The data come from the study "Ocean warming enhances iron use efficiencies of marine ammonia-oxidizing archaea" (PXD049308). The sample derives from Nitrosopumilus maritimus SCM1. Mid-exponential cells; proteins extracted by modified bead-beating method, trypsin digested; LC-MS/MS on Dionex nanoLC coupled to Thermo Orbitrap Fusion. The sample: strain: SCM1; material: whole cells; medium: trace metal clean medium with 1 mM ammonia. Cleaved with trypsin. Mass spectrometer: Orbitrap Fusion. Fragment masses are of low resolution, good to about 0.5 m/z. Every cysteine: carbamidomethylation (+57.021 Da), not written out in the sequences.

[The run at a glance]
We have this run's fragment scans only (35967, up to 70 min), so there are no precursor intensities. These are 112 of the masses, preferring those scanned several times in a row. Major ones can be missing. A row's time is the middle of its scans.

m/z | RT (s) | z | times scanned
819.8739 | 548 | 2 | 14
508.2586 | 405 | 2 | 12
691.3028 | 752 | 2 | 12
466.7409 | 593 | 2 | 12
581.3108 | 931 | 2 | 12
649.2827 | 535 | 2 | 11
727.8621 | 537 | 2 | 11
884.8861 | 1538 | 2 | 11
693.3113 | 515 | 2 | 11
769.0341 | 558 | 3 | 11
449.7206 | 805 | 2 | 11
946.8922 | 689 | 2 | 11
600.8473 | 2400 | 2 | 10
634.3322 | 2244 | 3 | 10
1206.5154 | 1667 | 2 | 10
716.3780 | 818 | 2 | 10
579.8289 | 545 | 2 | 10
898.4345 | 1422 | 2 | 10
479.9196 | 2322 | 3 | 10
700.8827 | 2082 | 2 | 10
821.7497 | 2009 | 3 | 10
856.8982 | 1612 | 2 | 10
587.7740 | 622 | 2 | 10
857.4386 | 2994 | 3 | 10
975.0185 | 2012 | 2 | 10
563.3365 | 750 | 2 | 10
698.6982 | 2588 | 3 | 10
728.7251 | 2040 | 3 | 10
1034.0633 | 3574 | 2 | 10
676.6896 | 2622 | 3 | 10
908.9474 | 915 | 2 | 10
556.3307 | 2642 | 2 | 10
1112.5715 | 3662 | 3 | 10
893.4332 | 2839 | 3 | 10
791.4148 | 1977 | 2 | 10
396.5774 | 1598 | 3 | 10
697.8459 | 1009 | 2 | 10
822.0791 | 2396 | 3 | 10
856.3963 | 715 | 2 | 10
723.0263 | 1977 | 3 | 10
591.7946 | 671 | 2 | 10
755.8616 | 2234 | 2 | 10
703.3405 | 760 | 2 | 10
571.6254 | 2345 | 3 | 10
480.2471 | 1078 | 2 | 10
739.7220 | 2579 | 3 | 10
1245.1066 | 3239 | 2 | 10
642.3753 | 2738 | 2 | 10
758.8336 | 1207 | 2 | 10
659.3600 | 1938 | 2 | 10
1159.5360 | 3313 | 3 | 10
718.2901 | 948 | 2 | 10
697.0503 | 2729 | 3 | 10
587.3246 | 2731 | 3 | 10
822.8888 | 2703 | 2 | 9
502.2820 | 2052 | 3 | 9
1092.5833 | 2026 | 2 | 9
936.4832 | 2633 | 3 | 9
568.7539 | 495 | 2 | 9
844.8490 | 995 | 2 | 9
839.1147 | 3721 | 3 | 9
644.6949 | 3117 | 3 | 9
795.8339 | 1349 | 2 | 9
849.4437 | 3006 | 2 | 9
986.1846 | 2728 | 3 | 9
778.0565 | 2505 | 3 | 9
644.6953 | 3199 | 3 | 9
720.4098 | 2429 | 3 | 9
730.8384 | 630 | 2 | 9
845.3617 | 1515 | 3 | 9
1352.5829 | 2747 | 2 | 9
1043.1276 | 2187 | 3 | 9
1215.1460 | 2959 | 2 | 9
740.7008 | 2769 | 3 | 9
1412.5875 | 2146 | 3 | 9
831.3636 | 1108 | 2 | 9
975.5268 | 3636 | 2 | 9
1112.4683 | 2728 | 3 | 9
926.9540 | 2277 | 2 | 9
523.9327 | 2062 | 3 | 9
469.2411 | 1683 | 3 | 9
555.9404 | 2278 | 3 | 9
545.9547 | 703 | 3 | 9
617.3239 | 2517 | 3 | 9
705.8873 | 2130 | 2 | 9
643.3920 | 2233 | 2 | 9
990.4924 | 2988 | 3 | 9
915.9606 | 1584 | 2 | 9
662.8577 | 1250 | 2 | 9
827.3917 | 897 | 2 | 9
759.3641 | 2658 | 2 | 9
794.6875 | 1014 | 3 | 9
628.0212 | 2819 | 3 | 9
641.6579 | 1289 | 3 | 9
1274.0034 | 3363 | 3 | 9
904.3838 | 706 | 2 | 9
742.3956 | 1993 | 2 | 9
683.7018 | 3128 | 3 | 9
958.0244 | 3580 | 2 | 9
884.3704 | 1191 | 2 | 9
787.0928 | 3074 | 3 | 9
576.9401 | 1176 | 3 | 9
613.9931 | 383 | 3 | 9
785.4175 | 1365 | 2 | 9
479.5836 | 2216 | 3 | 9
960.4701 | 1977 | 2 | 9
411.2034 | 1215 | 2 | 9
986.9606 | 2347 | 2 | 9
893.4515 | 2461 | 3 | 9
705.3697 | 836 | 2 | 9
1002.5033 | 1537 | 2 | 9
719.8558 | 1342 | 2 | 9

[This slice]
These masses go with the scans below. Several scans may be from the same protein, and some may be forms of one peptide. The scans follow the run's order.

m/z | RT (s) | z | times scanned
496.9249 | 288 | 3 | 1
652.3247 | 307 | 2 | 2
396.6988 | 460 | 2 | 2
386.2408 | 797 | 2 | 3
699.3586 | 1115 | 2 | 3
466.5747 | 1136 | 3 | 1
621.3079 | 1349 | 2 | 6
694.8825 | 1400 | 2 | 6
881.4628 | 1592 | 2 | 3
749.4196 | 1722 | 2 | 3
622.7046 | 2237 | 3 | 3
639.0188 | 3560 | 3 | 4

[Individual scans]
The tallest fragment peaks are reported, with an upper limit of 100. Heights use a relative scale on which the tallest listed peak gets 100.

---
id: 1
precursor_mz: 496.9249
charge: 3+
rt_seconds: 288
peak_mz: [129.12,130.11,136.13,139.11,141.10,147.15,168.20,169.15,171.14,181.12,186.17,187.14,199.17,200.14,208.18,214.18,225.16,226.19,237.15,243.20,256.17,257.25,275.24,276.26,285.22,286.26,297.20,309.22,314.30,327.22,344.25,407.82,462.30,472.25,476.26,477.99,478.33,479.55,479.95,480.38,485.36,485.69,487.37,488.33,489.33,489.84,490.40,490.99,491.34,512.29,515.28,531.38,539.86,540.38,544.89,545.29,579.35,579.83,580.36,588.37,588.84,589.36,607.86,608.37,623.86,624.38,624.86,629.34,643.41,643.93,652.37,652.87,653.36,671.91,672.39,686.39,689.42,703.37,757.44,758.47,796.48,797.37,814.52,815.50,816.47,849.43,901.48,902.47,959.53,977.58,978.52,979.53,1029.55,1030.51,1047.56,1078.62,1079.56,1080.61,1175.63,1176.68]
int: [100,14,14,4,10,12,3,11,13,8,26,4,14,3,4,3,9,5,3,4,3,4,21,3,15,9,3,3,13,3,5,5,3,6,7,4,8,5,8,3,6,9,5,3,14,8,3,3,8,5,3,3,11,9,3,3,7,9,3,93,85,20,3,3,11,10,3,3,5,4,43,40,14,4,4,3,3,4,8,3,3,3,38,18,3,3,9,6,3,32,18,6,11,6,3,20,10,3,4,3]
Candidates: {"GKGAPTYGGGRPDGAK": "very strong, 99%"}
From: Small ribosomal subunit protein uS5 (Nmar_0399, A9A596)
Peak labels:
ion	m/z
y1-H2O	129.12
imm. Y	136.13
y1	147.15
b2-H2O	168.20
b2-NH3	169.15
b2	186.17
b3-H2O	225.16
b3	243.20
y3	275.24
b4-NH3	297.20
b4	314.30
y9 2+	407.82
y15 3+	478.33
y5	487.37
y10 2+	489.33
precursor-H2O 3+	491.34
b6	512.29
y11 2+	539.86
y12 2+	588.37
b13 2+	607.86
y13 2+	623.86
y6	643.41
y14 2+	652.37
b15 2+	671.91
y8	757.44
y8 isotope	758.47
y9	814.52
y9 isotope	815.50
y10	977.58
y10 isotope	978.52
y11	1078.62
y11 isotope	1079.56
y12	1175.63
y12 isotope	1176.68

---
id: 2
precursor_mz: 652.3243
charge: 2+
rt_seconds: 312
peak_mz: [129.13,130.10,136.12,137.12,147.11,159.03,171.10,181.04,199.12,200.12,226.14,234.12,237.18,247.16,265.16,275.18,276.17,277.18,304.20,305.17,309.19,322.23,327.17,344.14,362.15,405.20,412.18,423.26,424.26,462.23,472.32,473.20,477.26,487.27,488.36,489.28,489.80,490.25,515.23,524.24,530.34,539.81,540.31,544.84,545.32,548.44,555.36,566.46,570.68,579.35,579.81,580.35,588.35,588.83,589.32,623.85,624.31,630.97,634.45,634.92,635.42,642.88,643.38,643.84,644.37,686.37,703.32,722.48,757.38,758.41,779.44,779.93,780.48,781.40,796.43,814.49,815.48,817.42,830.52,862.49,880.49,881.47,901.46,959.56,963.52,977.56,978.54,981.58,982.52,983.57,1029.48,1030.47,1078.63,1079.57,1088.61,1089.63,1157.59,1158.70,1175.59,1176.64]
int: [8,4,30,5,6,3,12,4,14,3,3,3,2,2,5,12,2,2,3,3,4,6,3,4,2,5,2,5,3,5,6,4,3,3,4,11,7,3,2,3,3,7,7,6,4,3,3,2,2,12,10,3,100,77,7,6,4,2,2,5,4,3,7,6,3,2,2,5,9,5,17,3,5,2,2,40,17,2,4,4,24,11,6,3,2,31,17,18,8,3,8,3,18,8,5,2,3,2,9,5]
Against scan 1, this peptide measures about 185.12 Da lighter. The peaks in common include that scan's y5, y8, y9, y10, y10 2+, y11, y12 and y12 2+. Shifted by that mass: scan 1's b4 to 129.13 (b2 here), b6 to 327.17 (b4 here).
Candidates: {"GAPTYGGGRPDGAK": "very strong, 99%"}
From: Small ribosomal subunit protein uS5 (Nmar_0399, A9A596)
Peak labels:
ion	m/z
b2	129.13
imm. Y	136.12
y1	147.11
b3	226.14
y3	275.18
b4-H2O	309.19
b4	327.17
a5	462.23
b5-H2O	472.32
y5	487.27
y10 2+	489.28
b13 2+ or y12-H2O 2+	579.35
y12 2+	588.35
y8	757.38
y8 isotope	758.41
y9-H2O	796.43
y9	814.49
y9 isotope	815.48
b9	817.42
y10-H2O	959.56
y10	977.56
y10 isotope	978.54
b11	1029.48
b11 isotope	1030.47
y11	1078.63
y11 isotope	1079.57
y12	1175.59
y12 isotope	1176.64

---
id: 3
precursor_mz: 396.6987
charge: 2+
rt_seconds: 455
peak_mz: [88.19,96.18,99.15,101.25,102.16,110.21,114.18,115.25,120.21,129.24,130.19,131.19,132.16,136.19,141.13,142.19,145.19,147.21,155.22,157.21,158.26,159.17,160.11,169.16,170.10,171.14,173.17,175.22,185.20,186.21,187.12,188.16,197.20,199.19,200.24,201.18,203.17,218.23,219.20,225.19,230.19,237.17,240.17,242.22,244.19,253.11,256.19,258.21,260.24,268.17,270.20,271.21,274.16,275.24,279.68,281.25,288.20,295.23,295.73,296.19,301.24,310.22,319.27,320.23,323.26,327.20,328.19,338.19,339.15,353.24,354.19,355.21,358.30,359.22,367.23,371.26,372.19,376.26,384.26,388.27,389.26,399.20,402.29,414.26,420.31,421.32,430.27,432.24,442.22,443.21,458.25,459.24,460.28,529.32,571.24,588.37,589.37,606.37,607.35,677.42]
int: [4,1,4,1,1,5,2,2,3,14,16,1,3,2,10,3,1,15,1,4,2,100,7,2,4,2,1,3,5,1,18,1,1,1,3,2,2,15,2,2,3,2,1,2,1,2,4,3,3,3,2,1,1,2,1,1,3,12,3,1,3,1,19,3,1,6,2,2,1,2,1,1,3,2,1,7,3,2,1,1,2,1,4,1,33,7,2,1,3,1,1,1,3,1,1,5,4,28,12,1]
Candidates: {"DAWTTAK": "very strong, 99%"}
From: Small ribosomal subunit protein uS5 (Nmar_0399, A9A596)
Peak labels:
ion	m/z
a1	88.19
y1-H2O	129.24
y1-NH3	130.19
y1	147.21
b2-H2O	169.16
b2	187.12
y2-H2O	200.24
y2	218.23
y3-H2O	301.24
y3	319.27
y4-H2O	402.29
y4	420.31
y4 isotope	421.32
y5-H2O	588.37
y5	606.37
y5 isotope	607.35

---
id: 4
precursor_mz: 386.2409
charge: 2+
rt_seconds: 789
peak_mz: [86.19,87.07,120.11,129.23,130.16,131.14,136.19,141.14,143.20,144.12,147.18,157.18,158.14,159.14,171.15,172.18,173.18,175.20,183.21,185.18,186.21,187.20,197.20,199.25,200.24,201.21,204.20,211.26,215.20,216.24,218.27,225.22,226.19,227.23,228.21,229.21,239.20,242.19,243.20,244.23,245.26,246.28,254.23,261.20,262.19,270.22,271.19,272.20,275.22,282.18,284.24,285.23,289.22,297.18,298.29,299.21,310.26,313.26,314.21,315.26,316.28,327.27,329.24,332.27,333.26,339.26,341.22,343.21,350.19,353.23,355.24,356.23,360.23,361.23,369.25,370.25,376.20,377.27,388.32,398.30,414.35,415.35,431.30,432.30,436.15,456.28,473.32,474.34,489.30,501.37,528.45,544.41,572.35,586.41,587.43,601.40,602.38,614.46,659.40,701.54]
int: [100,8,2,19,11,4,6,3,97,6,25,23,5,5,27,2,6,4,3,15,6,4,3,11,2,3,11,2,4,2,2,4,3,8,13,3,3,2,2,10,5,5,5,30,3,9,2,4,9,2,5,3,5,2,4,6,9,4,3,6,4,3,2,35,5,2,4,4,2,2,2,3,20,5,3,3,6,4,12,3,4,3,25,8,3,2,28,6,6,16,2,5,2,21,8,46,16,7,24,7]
Candidates: {"GLGLVAGGK": "very strong, 99%"}
From: Small ribosomal subunit protein uS5 (Nmar_0399, A9A596)
Peak labels:
ion	m/z
imm. L/I	86.19
y1-H2O	129.23
a2	143.20
y1	147.18
b2	171.15
y2	204.20
b3	228.21
y3-H2O	243.20
y3-NH3	244.23
y3	261.20
y4-NH3	315.26
y4	332.27
b4	341.22
y5	431.30
y5 isotope	432.30
y6	544.41
y7	601.40
y7 isotope	602.38

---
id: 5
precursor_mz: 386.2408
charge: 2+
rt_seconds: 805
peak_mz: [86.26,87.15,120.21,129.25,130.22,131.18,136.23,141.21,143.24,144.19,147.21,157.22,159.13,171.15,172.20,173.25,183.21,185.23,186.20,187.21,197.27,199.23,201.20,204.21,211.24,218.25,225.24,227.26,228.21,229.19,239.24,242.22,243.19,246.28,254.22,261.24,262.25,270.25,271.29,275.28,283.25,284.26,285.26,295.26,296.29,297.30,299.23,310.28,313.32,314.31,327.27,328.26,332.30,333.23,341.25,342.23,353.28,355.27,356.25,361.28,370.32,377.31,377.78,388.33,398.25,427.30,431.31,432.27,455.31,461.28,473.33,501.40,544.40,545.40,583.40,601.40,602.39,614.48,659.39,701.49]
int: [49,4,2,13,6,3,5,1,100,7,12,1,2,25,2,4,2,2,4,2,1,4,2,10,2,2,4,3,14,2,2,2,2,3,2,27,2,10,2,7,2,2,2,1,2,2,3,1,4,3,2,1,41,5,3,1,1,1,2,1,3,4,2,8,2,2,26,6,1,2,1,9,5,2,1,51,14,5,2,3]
The same precursor as scan 4 and at about the same time. Recurring here: scan 4's b4, y1, y2, y3, y4, y5, y6 and y7.
Candidates: {"GLGLVAGGK": "very strong, 99%"}
From: Small ribosomal subunit protein uS5 (Nmar_0399, A9A596)
Peak labels:
ion	m/z
imm. L/I	86.26
y1-H2O	129.25
a2	143.24
y1	147.21
b2	171.15
y2-H2O	186.20
y2	204.21
b3	228.21
y3-H2O	243.19
y3	261.24
a4	313.32
y4	332.30
b4	341.25
y5	431.31
y5 isotope	432.27
y6	544.40
y6 isotope	545.40
y7	601.40
y7 isotope	602.39

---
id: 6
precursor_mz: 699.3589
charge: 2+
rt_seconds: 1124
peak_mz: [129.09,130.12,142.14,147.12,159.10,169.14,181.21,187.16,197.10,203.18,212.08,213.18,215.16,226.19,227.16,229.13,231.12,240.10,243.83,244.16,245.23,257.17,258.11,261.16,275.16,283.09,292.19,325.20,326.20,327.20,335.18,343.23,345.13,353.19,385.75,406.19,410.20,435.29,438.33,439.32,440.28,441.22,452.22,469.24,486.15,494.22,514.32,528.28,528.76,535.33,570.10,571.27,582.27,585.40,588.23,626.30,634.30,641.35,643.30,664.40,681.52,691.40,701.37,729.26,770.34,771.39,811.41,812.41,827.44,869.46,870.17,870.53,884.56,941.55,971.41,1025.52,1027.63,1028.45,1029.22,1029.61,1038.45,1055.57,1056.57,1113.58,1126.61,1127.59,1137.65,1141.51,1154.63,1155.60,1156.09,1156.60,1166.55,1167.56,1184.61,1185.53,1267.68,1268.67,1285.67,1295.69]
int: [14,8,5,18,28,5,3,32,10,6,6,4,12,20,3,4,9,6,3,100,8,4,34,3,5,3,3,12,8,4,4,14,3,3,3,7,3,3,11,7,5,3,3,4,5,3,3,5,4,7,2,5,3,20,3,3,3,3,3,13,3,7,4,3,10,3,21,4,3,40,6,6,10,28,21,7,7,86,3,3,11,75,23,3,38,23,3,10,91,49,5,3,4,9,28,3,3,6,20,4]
Candidates: {"REPEEEVWVPK": "very strong, 99%"}
From: Small ribosomal subunit protein uS5 (Nmar_0399, A9A596)
Peak labels:
ion	m/z
y1-H2O or a1	129.09
y1	147.12
imm. W	159.10
y2-H2O	226.19
y2	244.16
a2	258.11
y3-H2O	325.20
y3	343.23
b4-H2O	494.22
b5	641.35
b6	770.34
b6 isotope	771.39
b7	869.46
b8-NH3	1038.45
b8	1055.57
b8 isotope	1056.57
a9	1126.61
b9-NH3	1137.65
b9	1154.63
b9 isotope	1155.60

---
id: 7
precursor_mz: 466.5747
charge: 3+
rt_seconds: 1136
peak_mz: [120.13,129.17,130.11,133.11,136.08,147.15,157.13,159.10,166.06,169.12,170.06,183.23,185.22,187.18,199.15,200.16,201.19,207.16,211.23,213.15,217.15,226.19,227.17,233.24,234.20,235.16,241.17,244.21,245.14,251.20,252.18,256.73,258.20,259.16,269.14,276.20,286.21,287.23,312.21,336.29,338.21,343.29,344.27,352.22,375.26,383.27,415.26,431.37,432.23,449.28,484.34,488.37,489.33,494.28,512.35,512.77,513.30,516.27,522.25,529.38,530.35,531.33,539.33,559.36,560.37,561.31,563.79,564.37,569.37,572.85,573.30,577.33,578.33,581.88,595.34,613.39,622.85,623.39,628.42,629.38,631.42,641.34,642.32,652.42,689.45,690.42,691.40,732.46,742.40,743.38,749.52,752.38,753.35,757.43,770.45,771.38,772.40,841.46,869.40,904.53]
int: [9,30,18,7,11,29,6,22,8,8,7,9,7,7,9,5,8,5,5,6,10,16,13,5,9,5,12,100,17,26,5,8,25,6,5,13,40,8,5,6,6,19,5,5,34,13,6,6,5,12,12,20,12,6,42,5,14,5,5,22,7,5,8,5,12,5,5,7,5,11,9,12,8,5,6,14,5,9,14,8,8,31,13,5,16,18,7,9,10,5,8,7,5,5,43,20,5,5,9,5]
Same neutral mass as scan 6, at another charge and at about the same time. Recurring here: that scan's b5, b6, b7, y1, y2 and y3.
Candidates: {"REPEEEVWVPK": "very strong, 99%"}
From: Small ribosomal subunit protein uS5 (Nmar_0399, A9A596)
Peak labels:
ion	m/z
a1 or y1-H2O	129.17
y1	147.15
imm. W	159.10
y2-H2O	226.19
y2	244.21
a2	258.20
b2-NH3	269.14
b2	286.21
y3	343.29
b3	383.27
a4	484.34
b4-H2O	494.28
b4	512.35
y4	529.38
y4 isotope	530.35
y5	628.42
b5	641.34
b5 isotope	642.32
b6-H2O	752.38
y6	757.43
b6	770.45
b6 isotope	771.38
b7	869.40

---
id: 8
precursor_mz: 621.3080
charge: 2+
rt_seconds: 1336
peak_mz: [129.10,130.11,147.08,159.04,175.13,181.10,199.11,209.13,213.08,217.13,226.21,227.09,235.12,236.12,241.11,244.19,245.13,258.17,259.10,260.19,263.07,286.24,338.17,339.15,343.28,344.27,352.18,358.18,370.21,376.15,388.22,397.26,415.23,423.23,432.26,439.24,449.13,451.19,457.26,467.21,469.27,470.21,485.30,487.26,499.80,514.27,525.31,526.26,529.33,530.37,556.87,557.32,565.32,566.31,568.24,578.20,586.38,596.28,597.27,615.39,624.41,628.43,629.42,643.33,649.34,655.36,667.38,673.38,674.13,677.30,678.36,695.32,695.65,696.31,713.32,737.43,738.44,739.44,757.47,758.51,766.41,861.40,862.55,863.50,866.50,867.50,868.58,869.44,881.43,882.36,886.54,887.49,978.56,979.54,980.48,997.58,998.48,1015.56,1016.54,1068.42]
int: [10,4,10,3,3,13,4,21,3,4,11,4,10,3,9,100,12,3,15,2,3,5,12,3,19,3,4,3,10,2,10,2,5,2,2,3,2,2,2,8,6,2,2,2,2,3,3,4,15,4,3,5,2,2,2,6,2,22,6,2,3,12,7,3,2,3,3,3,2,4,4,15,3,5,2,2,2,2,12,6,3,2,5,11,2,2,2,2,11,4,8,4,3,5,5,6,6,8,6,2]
Relative to scan 7, the neutral mass is about 156.10 Da lighter. Recurring here: that scan's y1, y2, y3, y4, y5 and y6. Moved by the same mass: that scan's b7 to 713.32 (b6 here).
Candidates: {"EPEEEVWVPK": "very strong, 99%"}
From: Small ribosomal subunit protein uS5 (Nmar_0399, A9A596)
Peak labels:
ion	m/z
y1-H2O	129.10
y1	147.08
imm. W	159.04
a2	199.11
b2-H2O	209.13
y2-H2O	226.21
y2	244.19
b3-H2O	338.17
y3	343.28
y6-H2O 2+	370.21
b4-H2O	467.21
y4	529.33
y4 isotope	530.37
b5-H2O	596.28
b5-H2O isotope	597.27
y5	628.43
y5 isotope	629.42
b6-H2O	695.32
b6	713.32
y6-H2O	739.44
y6	757.47
y6 isotope	758.51
y7-H2O	868.58
b7-H2O	881.43
b7-H2O isotope	882.36
y7	886.54
y7 isotope	887.49
b8-H2O	980.48
y8-H2O	997.58
y8	1015.56

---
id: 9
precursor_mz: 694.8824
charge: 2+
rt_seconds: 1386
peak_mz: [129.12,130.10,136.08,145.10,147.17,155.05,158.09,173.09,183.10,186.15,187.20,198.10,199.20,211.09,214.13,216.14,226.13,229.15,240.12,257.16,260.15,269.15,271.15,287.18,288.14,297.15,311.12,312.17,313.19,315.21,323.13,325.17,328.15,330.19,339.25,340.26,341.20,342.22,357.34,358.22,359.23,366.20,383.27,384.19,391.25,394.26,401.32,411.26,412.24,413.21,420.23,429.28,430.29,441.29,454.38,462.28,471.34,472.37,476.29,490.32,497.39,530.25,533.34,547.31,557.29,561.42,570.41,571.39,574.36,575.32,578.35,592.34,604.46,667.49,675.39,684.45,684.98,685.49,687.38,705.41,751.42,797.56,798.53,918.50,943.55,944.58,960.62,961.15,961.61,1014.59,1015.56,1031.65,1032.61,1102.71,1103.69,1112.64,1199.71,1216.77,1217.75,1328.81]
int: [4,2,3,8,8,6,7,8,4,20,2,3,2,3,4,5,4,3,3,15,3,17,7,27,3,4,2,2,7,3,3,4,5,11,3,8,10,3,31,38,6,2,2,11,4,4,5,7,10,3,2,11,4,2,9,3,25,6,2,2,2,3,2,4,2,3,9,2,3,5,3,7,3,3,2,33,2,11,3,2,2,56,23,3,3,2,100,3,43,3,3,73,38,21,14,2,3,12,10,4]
Candidates: {"ATNAAYLNVNPIK": "very strong, 99%"}
From: Small ribosomal subunit protein uS5 (Nmar_0399, A9A596)
Peak labels:
ion	m/z
imm. Y	136.08
a2	145.10
y1	147.17
b2-H2O	155.05
b2	173.09
b3-H2O	269.15
b3	287.18
a4	330.19
b4-NH3	341.20
y3	357.34
b4	358.22
b4 isotope	359.23
a5	401.32
b5-H2O	411.26
b5-NH3	412.24
b5-NH3 isotope	413.21
b5	429.28
b5 isotope	430.29
y4-NH3	454.38
y4	471.34
y4 isotope	472.37
y5	570.41
y5 isotope	571.39
b6-H2O	574.36
b6-NH3	575.32
b6	592.34
y6-NH3	667.49
y6	684.45
b7-H2O	687.38
b7	705.41
y7	797.56
y7 isotope	798.53
b9	918.50
y8-NH3	943.55
y8	960.62
b10-NH3	1015.56
y9	1031.65
y10	1102.71
y10 isotope	1103.69
b11-NH3	1112.64
y11-NH3	1199.71
y11	1216.77
y11 isotope	1217.75

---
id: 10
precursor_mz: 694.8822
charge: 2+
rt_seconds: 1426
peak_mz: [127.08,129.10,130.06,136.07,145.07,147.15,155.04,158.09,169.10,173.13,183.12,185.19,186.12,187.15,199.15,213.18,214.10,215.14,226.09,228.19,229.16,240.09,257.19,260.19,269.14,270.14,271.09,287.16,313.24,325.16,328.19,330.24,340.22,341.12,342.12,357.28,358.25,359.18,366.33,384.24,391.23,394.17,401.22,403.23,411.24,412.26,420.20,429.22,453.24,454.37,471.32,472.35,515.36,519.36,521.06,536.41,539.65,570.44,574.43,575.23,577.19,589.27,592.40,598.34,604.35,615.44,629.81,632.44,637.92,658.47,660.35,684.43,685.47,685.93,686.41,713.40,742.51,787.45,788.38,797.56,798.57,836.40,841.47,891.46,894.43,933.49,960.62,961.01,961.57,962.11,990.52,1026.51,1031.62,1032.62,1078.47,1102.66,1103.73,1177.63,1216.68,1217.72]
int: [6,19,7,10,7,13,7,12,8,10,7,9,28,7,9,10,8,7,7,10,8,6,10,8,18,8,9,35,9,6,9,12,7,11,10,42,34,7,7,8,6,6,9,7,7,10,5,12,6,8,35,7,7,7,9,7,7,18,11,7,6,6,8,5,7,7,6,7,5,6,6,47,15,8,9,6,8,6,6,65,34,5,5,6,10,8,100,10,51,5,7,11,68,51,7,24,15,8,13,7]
The same precursor as scan 9. The peaks in common include that scan's y4, y5, y6, y7, y8, y9, y10 and y11.
Candidates: {"ATNAAYLNVNPIK": "very strong, 99%"}
From: Small ribosomal subunit protein uS5 (Nmar_0399, A9A596)
Peak labels:
ion	m/z
y1-H2O	129.10
imm. Y	136.07
a2	145.07
y1	147.15
b2-H2O	155.04
b2	173.13
y2	260.19
b3-H2O	269.14
b3	287.16
a4	330.24
b4-NH3	341.12
y3	357.28
a5	401.22
b5-H2O	411.24
b5-NH3	412.26
b5	429.22
y4-H2O	453.24
y4-NH3	454.37
y4	471.32
y4 isotope	472.35
y5	570.44
b6	592.40
y6	684.43
y6 isotope	685.47
precursor-H2O 2+	685.93
y7	797.56
y7 isotope	798.57
y8	960.62
y9	1031.62
y10	1102.66
y10 isotope	1103.73
y11	1216.68
y11 isotope	1217.72

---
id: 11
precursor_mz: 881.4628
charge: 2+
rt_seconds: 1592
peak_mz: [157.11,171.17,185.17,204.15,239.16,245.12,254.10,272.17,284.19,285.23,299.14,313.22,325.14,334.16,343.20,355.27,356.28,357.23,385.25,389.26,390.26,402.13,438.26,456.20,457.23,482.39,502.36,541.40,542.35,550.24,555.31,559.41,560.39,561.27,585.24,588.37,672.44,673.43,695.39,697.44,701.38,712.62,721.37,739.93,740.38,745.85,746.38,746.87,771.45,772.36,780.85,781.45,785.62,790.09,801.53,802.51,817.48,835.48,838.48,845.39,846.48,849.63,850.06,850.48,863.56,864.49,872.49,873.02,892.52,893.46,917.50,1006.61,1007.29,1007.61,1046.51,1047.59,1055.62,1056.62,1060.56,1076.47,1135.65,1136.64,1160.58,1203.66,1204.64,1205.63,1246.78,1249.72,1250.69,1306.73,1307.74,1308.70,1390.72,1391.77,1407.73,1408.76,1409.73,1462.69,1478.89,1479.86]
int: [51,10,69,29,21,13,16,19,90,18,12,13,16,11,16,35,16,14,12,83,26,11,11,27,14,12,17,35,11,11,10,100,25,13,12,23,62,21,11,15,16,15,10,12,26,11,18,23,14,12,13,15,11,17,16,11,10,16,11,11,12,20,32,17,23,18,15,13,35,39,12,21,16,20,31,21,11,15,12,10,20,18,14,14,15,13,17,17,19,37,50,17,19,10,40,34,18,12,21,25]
Candidates: {"AIVATGNENGYLGIGQGK": "very strong, 99%"}
From: Small ribosomal subunit protein uS5 (Nmar_0399, A9A596)
Peak labels:
ion	m/z
a2	157.11
b2	185.17
y2	204.15
b3	284.19
b4	355.27
y4	389.26
y4 isotope	390.26
b5-H2O	438.26
b5	456.20
y5	502.36
y6-H2O	541.40
y6	559.41
y6 isotope	560.39
y7	672.44
y7 isotope	673.43
y15 2+	739.93
y8-H2O	817.48
y8	835.48
precursor-H2O 2+	872.49
y9	892.52
y10	1006.61
y11	1135.65
y11 isotope	1136.64
b12	1203.66
y12	1249.72
y13	1306.73
y14-NH3	1390.72
y14-NH3 isotope	1391.77
y14	1407.73
y14 isotope	1408.76
y15	1478.89

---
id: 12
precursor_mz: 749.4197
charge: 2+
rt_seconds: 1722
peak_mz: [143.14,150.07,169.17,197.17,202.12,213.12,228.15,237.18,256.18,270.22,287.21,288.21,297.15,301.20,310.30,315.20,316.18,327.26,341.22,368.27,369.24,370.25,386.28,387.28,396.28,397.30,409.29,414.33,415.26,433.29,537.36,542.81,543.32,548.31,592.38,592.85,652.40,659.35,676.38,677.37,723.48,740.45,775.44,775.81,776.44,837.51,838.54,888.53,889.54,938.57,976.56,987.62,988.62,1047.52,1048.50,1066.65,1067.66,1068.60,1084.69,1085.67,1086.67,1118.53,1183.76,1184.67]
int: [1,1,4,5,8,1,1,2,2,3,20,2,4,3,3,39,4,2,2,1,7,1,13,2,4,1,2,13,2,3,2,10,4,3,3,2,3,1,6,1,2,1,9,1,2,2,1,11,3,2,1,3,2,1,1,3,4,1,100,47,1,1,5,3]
Candidates: {"SGGLVPVIVQDANTK": "very strong, 99%"}
From: Phosphoribosyl-AMP cyclohydrolase (hisI, A9A5W9)
Peak labels:
ion	m/z
b3	202.12
a4	287.21
b4-H2O	297.15
b4	315.20
a5	386.28
b5-H2O	396.28
b5-H2O isotope	397.30
b5	414.33
y4	433.29
y10 2+	542.81
y5	548.31
y6	676.38
y6 isotope	677.37
b8	723.48
y7	775.44
y8	888.53
y8 isotope	889.54
y9	987.62
y9 isotope	988.62
y10-H2O	1066.65
y10-NH3	1067.66
y10-NH3 isotope	1068.60
y10	1084.69
y10 isotope	1085.67
y11	1183.76
y11 isotope	1184.67

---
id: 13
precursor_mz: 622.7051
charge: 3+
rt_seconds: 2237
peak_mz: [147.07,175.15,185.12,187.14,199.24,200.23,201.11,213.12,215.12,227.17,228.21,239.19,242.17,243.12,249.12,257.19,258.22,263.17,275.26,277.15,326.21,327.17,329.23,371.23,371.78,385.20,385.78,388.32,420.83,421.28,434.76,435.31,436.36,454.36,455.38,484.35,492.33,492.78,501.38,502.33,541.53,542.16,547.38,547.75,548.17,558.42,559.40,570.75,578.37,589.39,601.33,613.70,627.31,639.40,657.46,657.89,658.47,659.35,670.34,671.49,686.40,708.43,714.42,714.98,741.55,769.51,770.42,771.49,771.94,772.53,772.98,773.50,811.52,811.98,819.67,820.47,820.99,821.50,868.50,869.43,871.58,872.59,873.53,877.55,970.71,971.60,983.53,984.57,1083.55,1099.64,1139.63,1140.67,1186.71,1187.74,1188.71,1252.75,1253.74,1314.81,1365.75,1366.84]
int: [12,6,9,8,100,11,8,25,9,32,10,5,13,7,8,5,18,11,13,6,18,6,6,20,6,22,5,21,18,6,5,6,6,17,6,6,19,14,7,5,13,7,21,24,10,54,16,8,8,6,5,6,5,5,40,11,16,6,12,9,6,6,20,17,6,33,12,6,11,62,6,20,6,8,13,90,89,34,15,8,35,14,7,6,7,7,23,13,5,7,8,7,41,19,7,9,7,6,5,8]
Candidates: {"LLPDLKSEVVDVGIIQK": "very strong, 99%"}
From: Small ribosomal subunit protein uS5 (Nmar_0399, A9A596)
Peak labels:
ion	m/z
y1	147.07
a2	199.24
b2	227.17
y2-H2O	257.19
y2-NH3	258.22
y2	275.26
y6 2+	329.23
y3-NH3	371.23
y3	388.32
b4-H2O	421.28
y8 2+	436.36
y4-NH3	484.35
y4	501.38
b10 2+ or y15 3+	547.75
y5	558.42
y5 isotope	559.40
y6	657.46
y12 2+	657.89
y13 2+	714.42
y14 2+	771.94
y7	772.53
y15-H2O 2+	811.52
y15 2+	820.47
y8	871.58
y8 isotope	872.59
y9	970.71
y10	1099.64
y11	1186.71
y11 isotope	1187.74
y12	1314.81
b13	1365.75

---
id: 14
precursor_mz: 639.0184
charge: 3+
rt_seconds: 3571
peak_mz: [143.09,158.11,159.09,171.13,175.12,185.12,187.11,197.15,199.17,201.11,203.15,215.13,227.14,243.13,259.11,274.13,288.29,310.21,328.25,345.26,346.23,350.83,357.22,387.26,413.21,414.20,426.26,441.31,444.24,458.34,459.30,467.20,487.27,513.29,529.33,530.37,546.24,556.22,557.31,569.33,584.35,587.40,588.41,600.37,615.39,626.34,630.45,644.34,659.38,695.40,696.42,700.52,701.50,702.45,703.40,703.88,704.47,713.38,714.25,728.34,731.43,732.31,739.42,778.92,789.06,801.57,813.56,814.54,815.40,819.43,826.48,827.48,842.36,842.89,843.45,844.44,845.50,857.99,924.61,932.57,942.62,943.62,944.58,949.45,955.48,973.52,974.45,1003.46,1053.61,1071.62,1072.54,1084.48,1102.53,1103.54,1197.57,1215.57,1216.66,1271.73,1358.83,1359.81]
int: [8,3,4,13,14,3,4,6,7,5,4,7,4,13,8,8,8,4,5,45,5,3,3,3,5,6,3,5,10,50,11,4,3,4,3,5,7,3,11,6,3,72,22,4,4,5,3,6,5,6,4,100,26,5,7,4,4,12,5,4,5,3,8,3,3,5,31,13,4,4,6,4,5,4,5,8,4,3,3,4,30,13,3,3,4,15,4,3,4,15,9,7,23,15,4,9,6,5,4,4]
Candidates: {"VASGEISSLEEIIELGLR": "very strong, 99%"}
From: Small ribosomal subunit protein uS5 (Nmar_0399, A9A596)
Peak labels:
ion	m/z
b2	171.13
y1	175.12
y2	288.29
y3-NH3	328.25
y3	345.26
b5-H2O	426.26
y4-NH3	441.31
b5	444.24
y4	458.34
y4 isotope	459.30
b10 2+	487.27
b6	557.31
y5-H2O	569.33
y5	587.40
y5 isotope	588.41
b7-H2O	626.34
b7	644.34
y6	700.52
y6 isotope	701.50
b8-H2O	713.38
b8-H2O isotope	714.25
b8	731.43
b8 isotope	732.31
y7	813.56
b9-H2O	826.48
b9-H2O isotope	827.48
b9	844.44
b9 isotope	845.50
y8-H2O	924.61
y8	942.62
y8 isotope	943.62
b10-H2O	955.48
b10	973.52
b10 isotope	974.45
y9	1071.62
y9 isotope	1072.54
b11	1102.53
b11 isotope	1103.54
b12	1215.57
b12 isotope	1216.66
y11	1271.73
y12	1358.83
y12 isotope	1359.81

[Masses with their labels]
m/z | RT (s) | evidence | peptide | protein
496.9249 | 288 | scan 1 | GKGAPTYGGGRPDGAK | Small ribosomal subunit protein uS5 (A9A596)
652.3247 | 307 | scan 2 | GAPTYGGGRPDGAK | Small ribosomal subunit protein uS5 (A9A596)
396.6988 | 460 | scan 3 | DAWTTAK | Small ribosomal subunit protein uS5 (A9A596)
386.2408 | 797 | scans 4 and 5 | GLGLVAGGK | Small ribosomal subunit protein uS5 (A9A596)
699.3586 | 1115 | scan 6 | REPEEEVWVPK | Small ribosomal subunit protein uS5 (A9A596)
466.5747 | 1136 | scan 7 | REPEEEVWVPK | Small ribosomal subunit protein uS5 (A9A596)
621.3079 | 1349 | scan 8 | EPEEEVWVPK | Small ribosomal subunit protein uS5 (A9A596)
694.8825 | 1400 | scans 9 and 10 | ATNAAYLNVNPIK | Small ribosomal subunit protein uS5 (A9A596)
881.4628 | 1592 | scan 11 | AIVATGNENGYLGIGQGK | Small ribosomal subunit protein uS5 (A9A596)
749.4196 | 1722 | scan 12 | SGGLVPVIVQDANTK | hisI
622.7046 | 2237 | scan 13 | LLPDLKSEVVDVGIIQK | Small ribosomal subunit protein uS5 (A9A596)
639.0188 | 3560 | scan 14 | VASGEISSLEEIIELGLR | Small ribosomal subunit protein uS5 (A9A596)

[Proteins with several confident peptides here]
- Scans 1, 2, 3, 4, 5, 6, 7, 8, 9, 10, 11, 13 and 14: 10 peptides of Small ribosomal subunit protein uS5 (Nmar_0399, A9A596). These scans cover residues 15-30, 39-49, 56-73, 83-99, 111-128, 139-151, 188-196 and 208-214 of its 238 residues.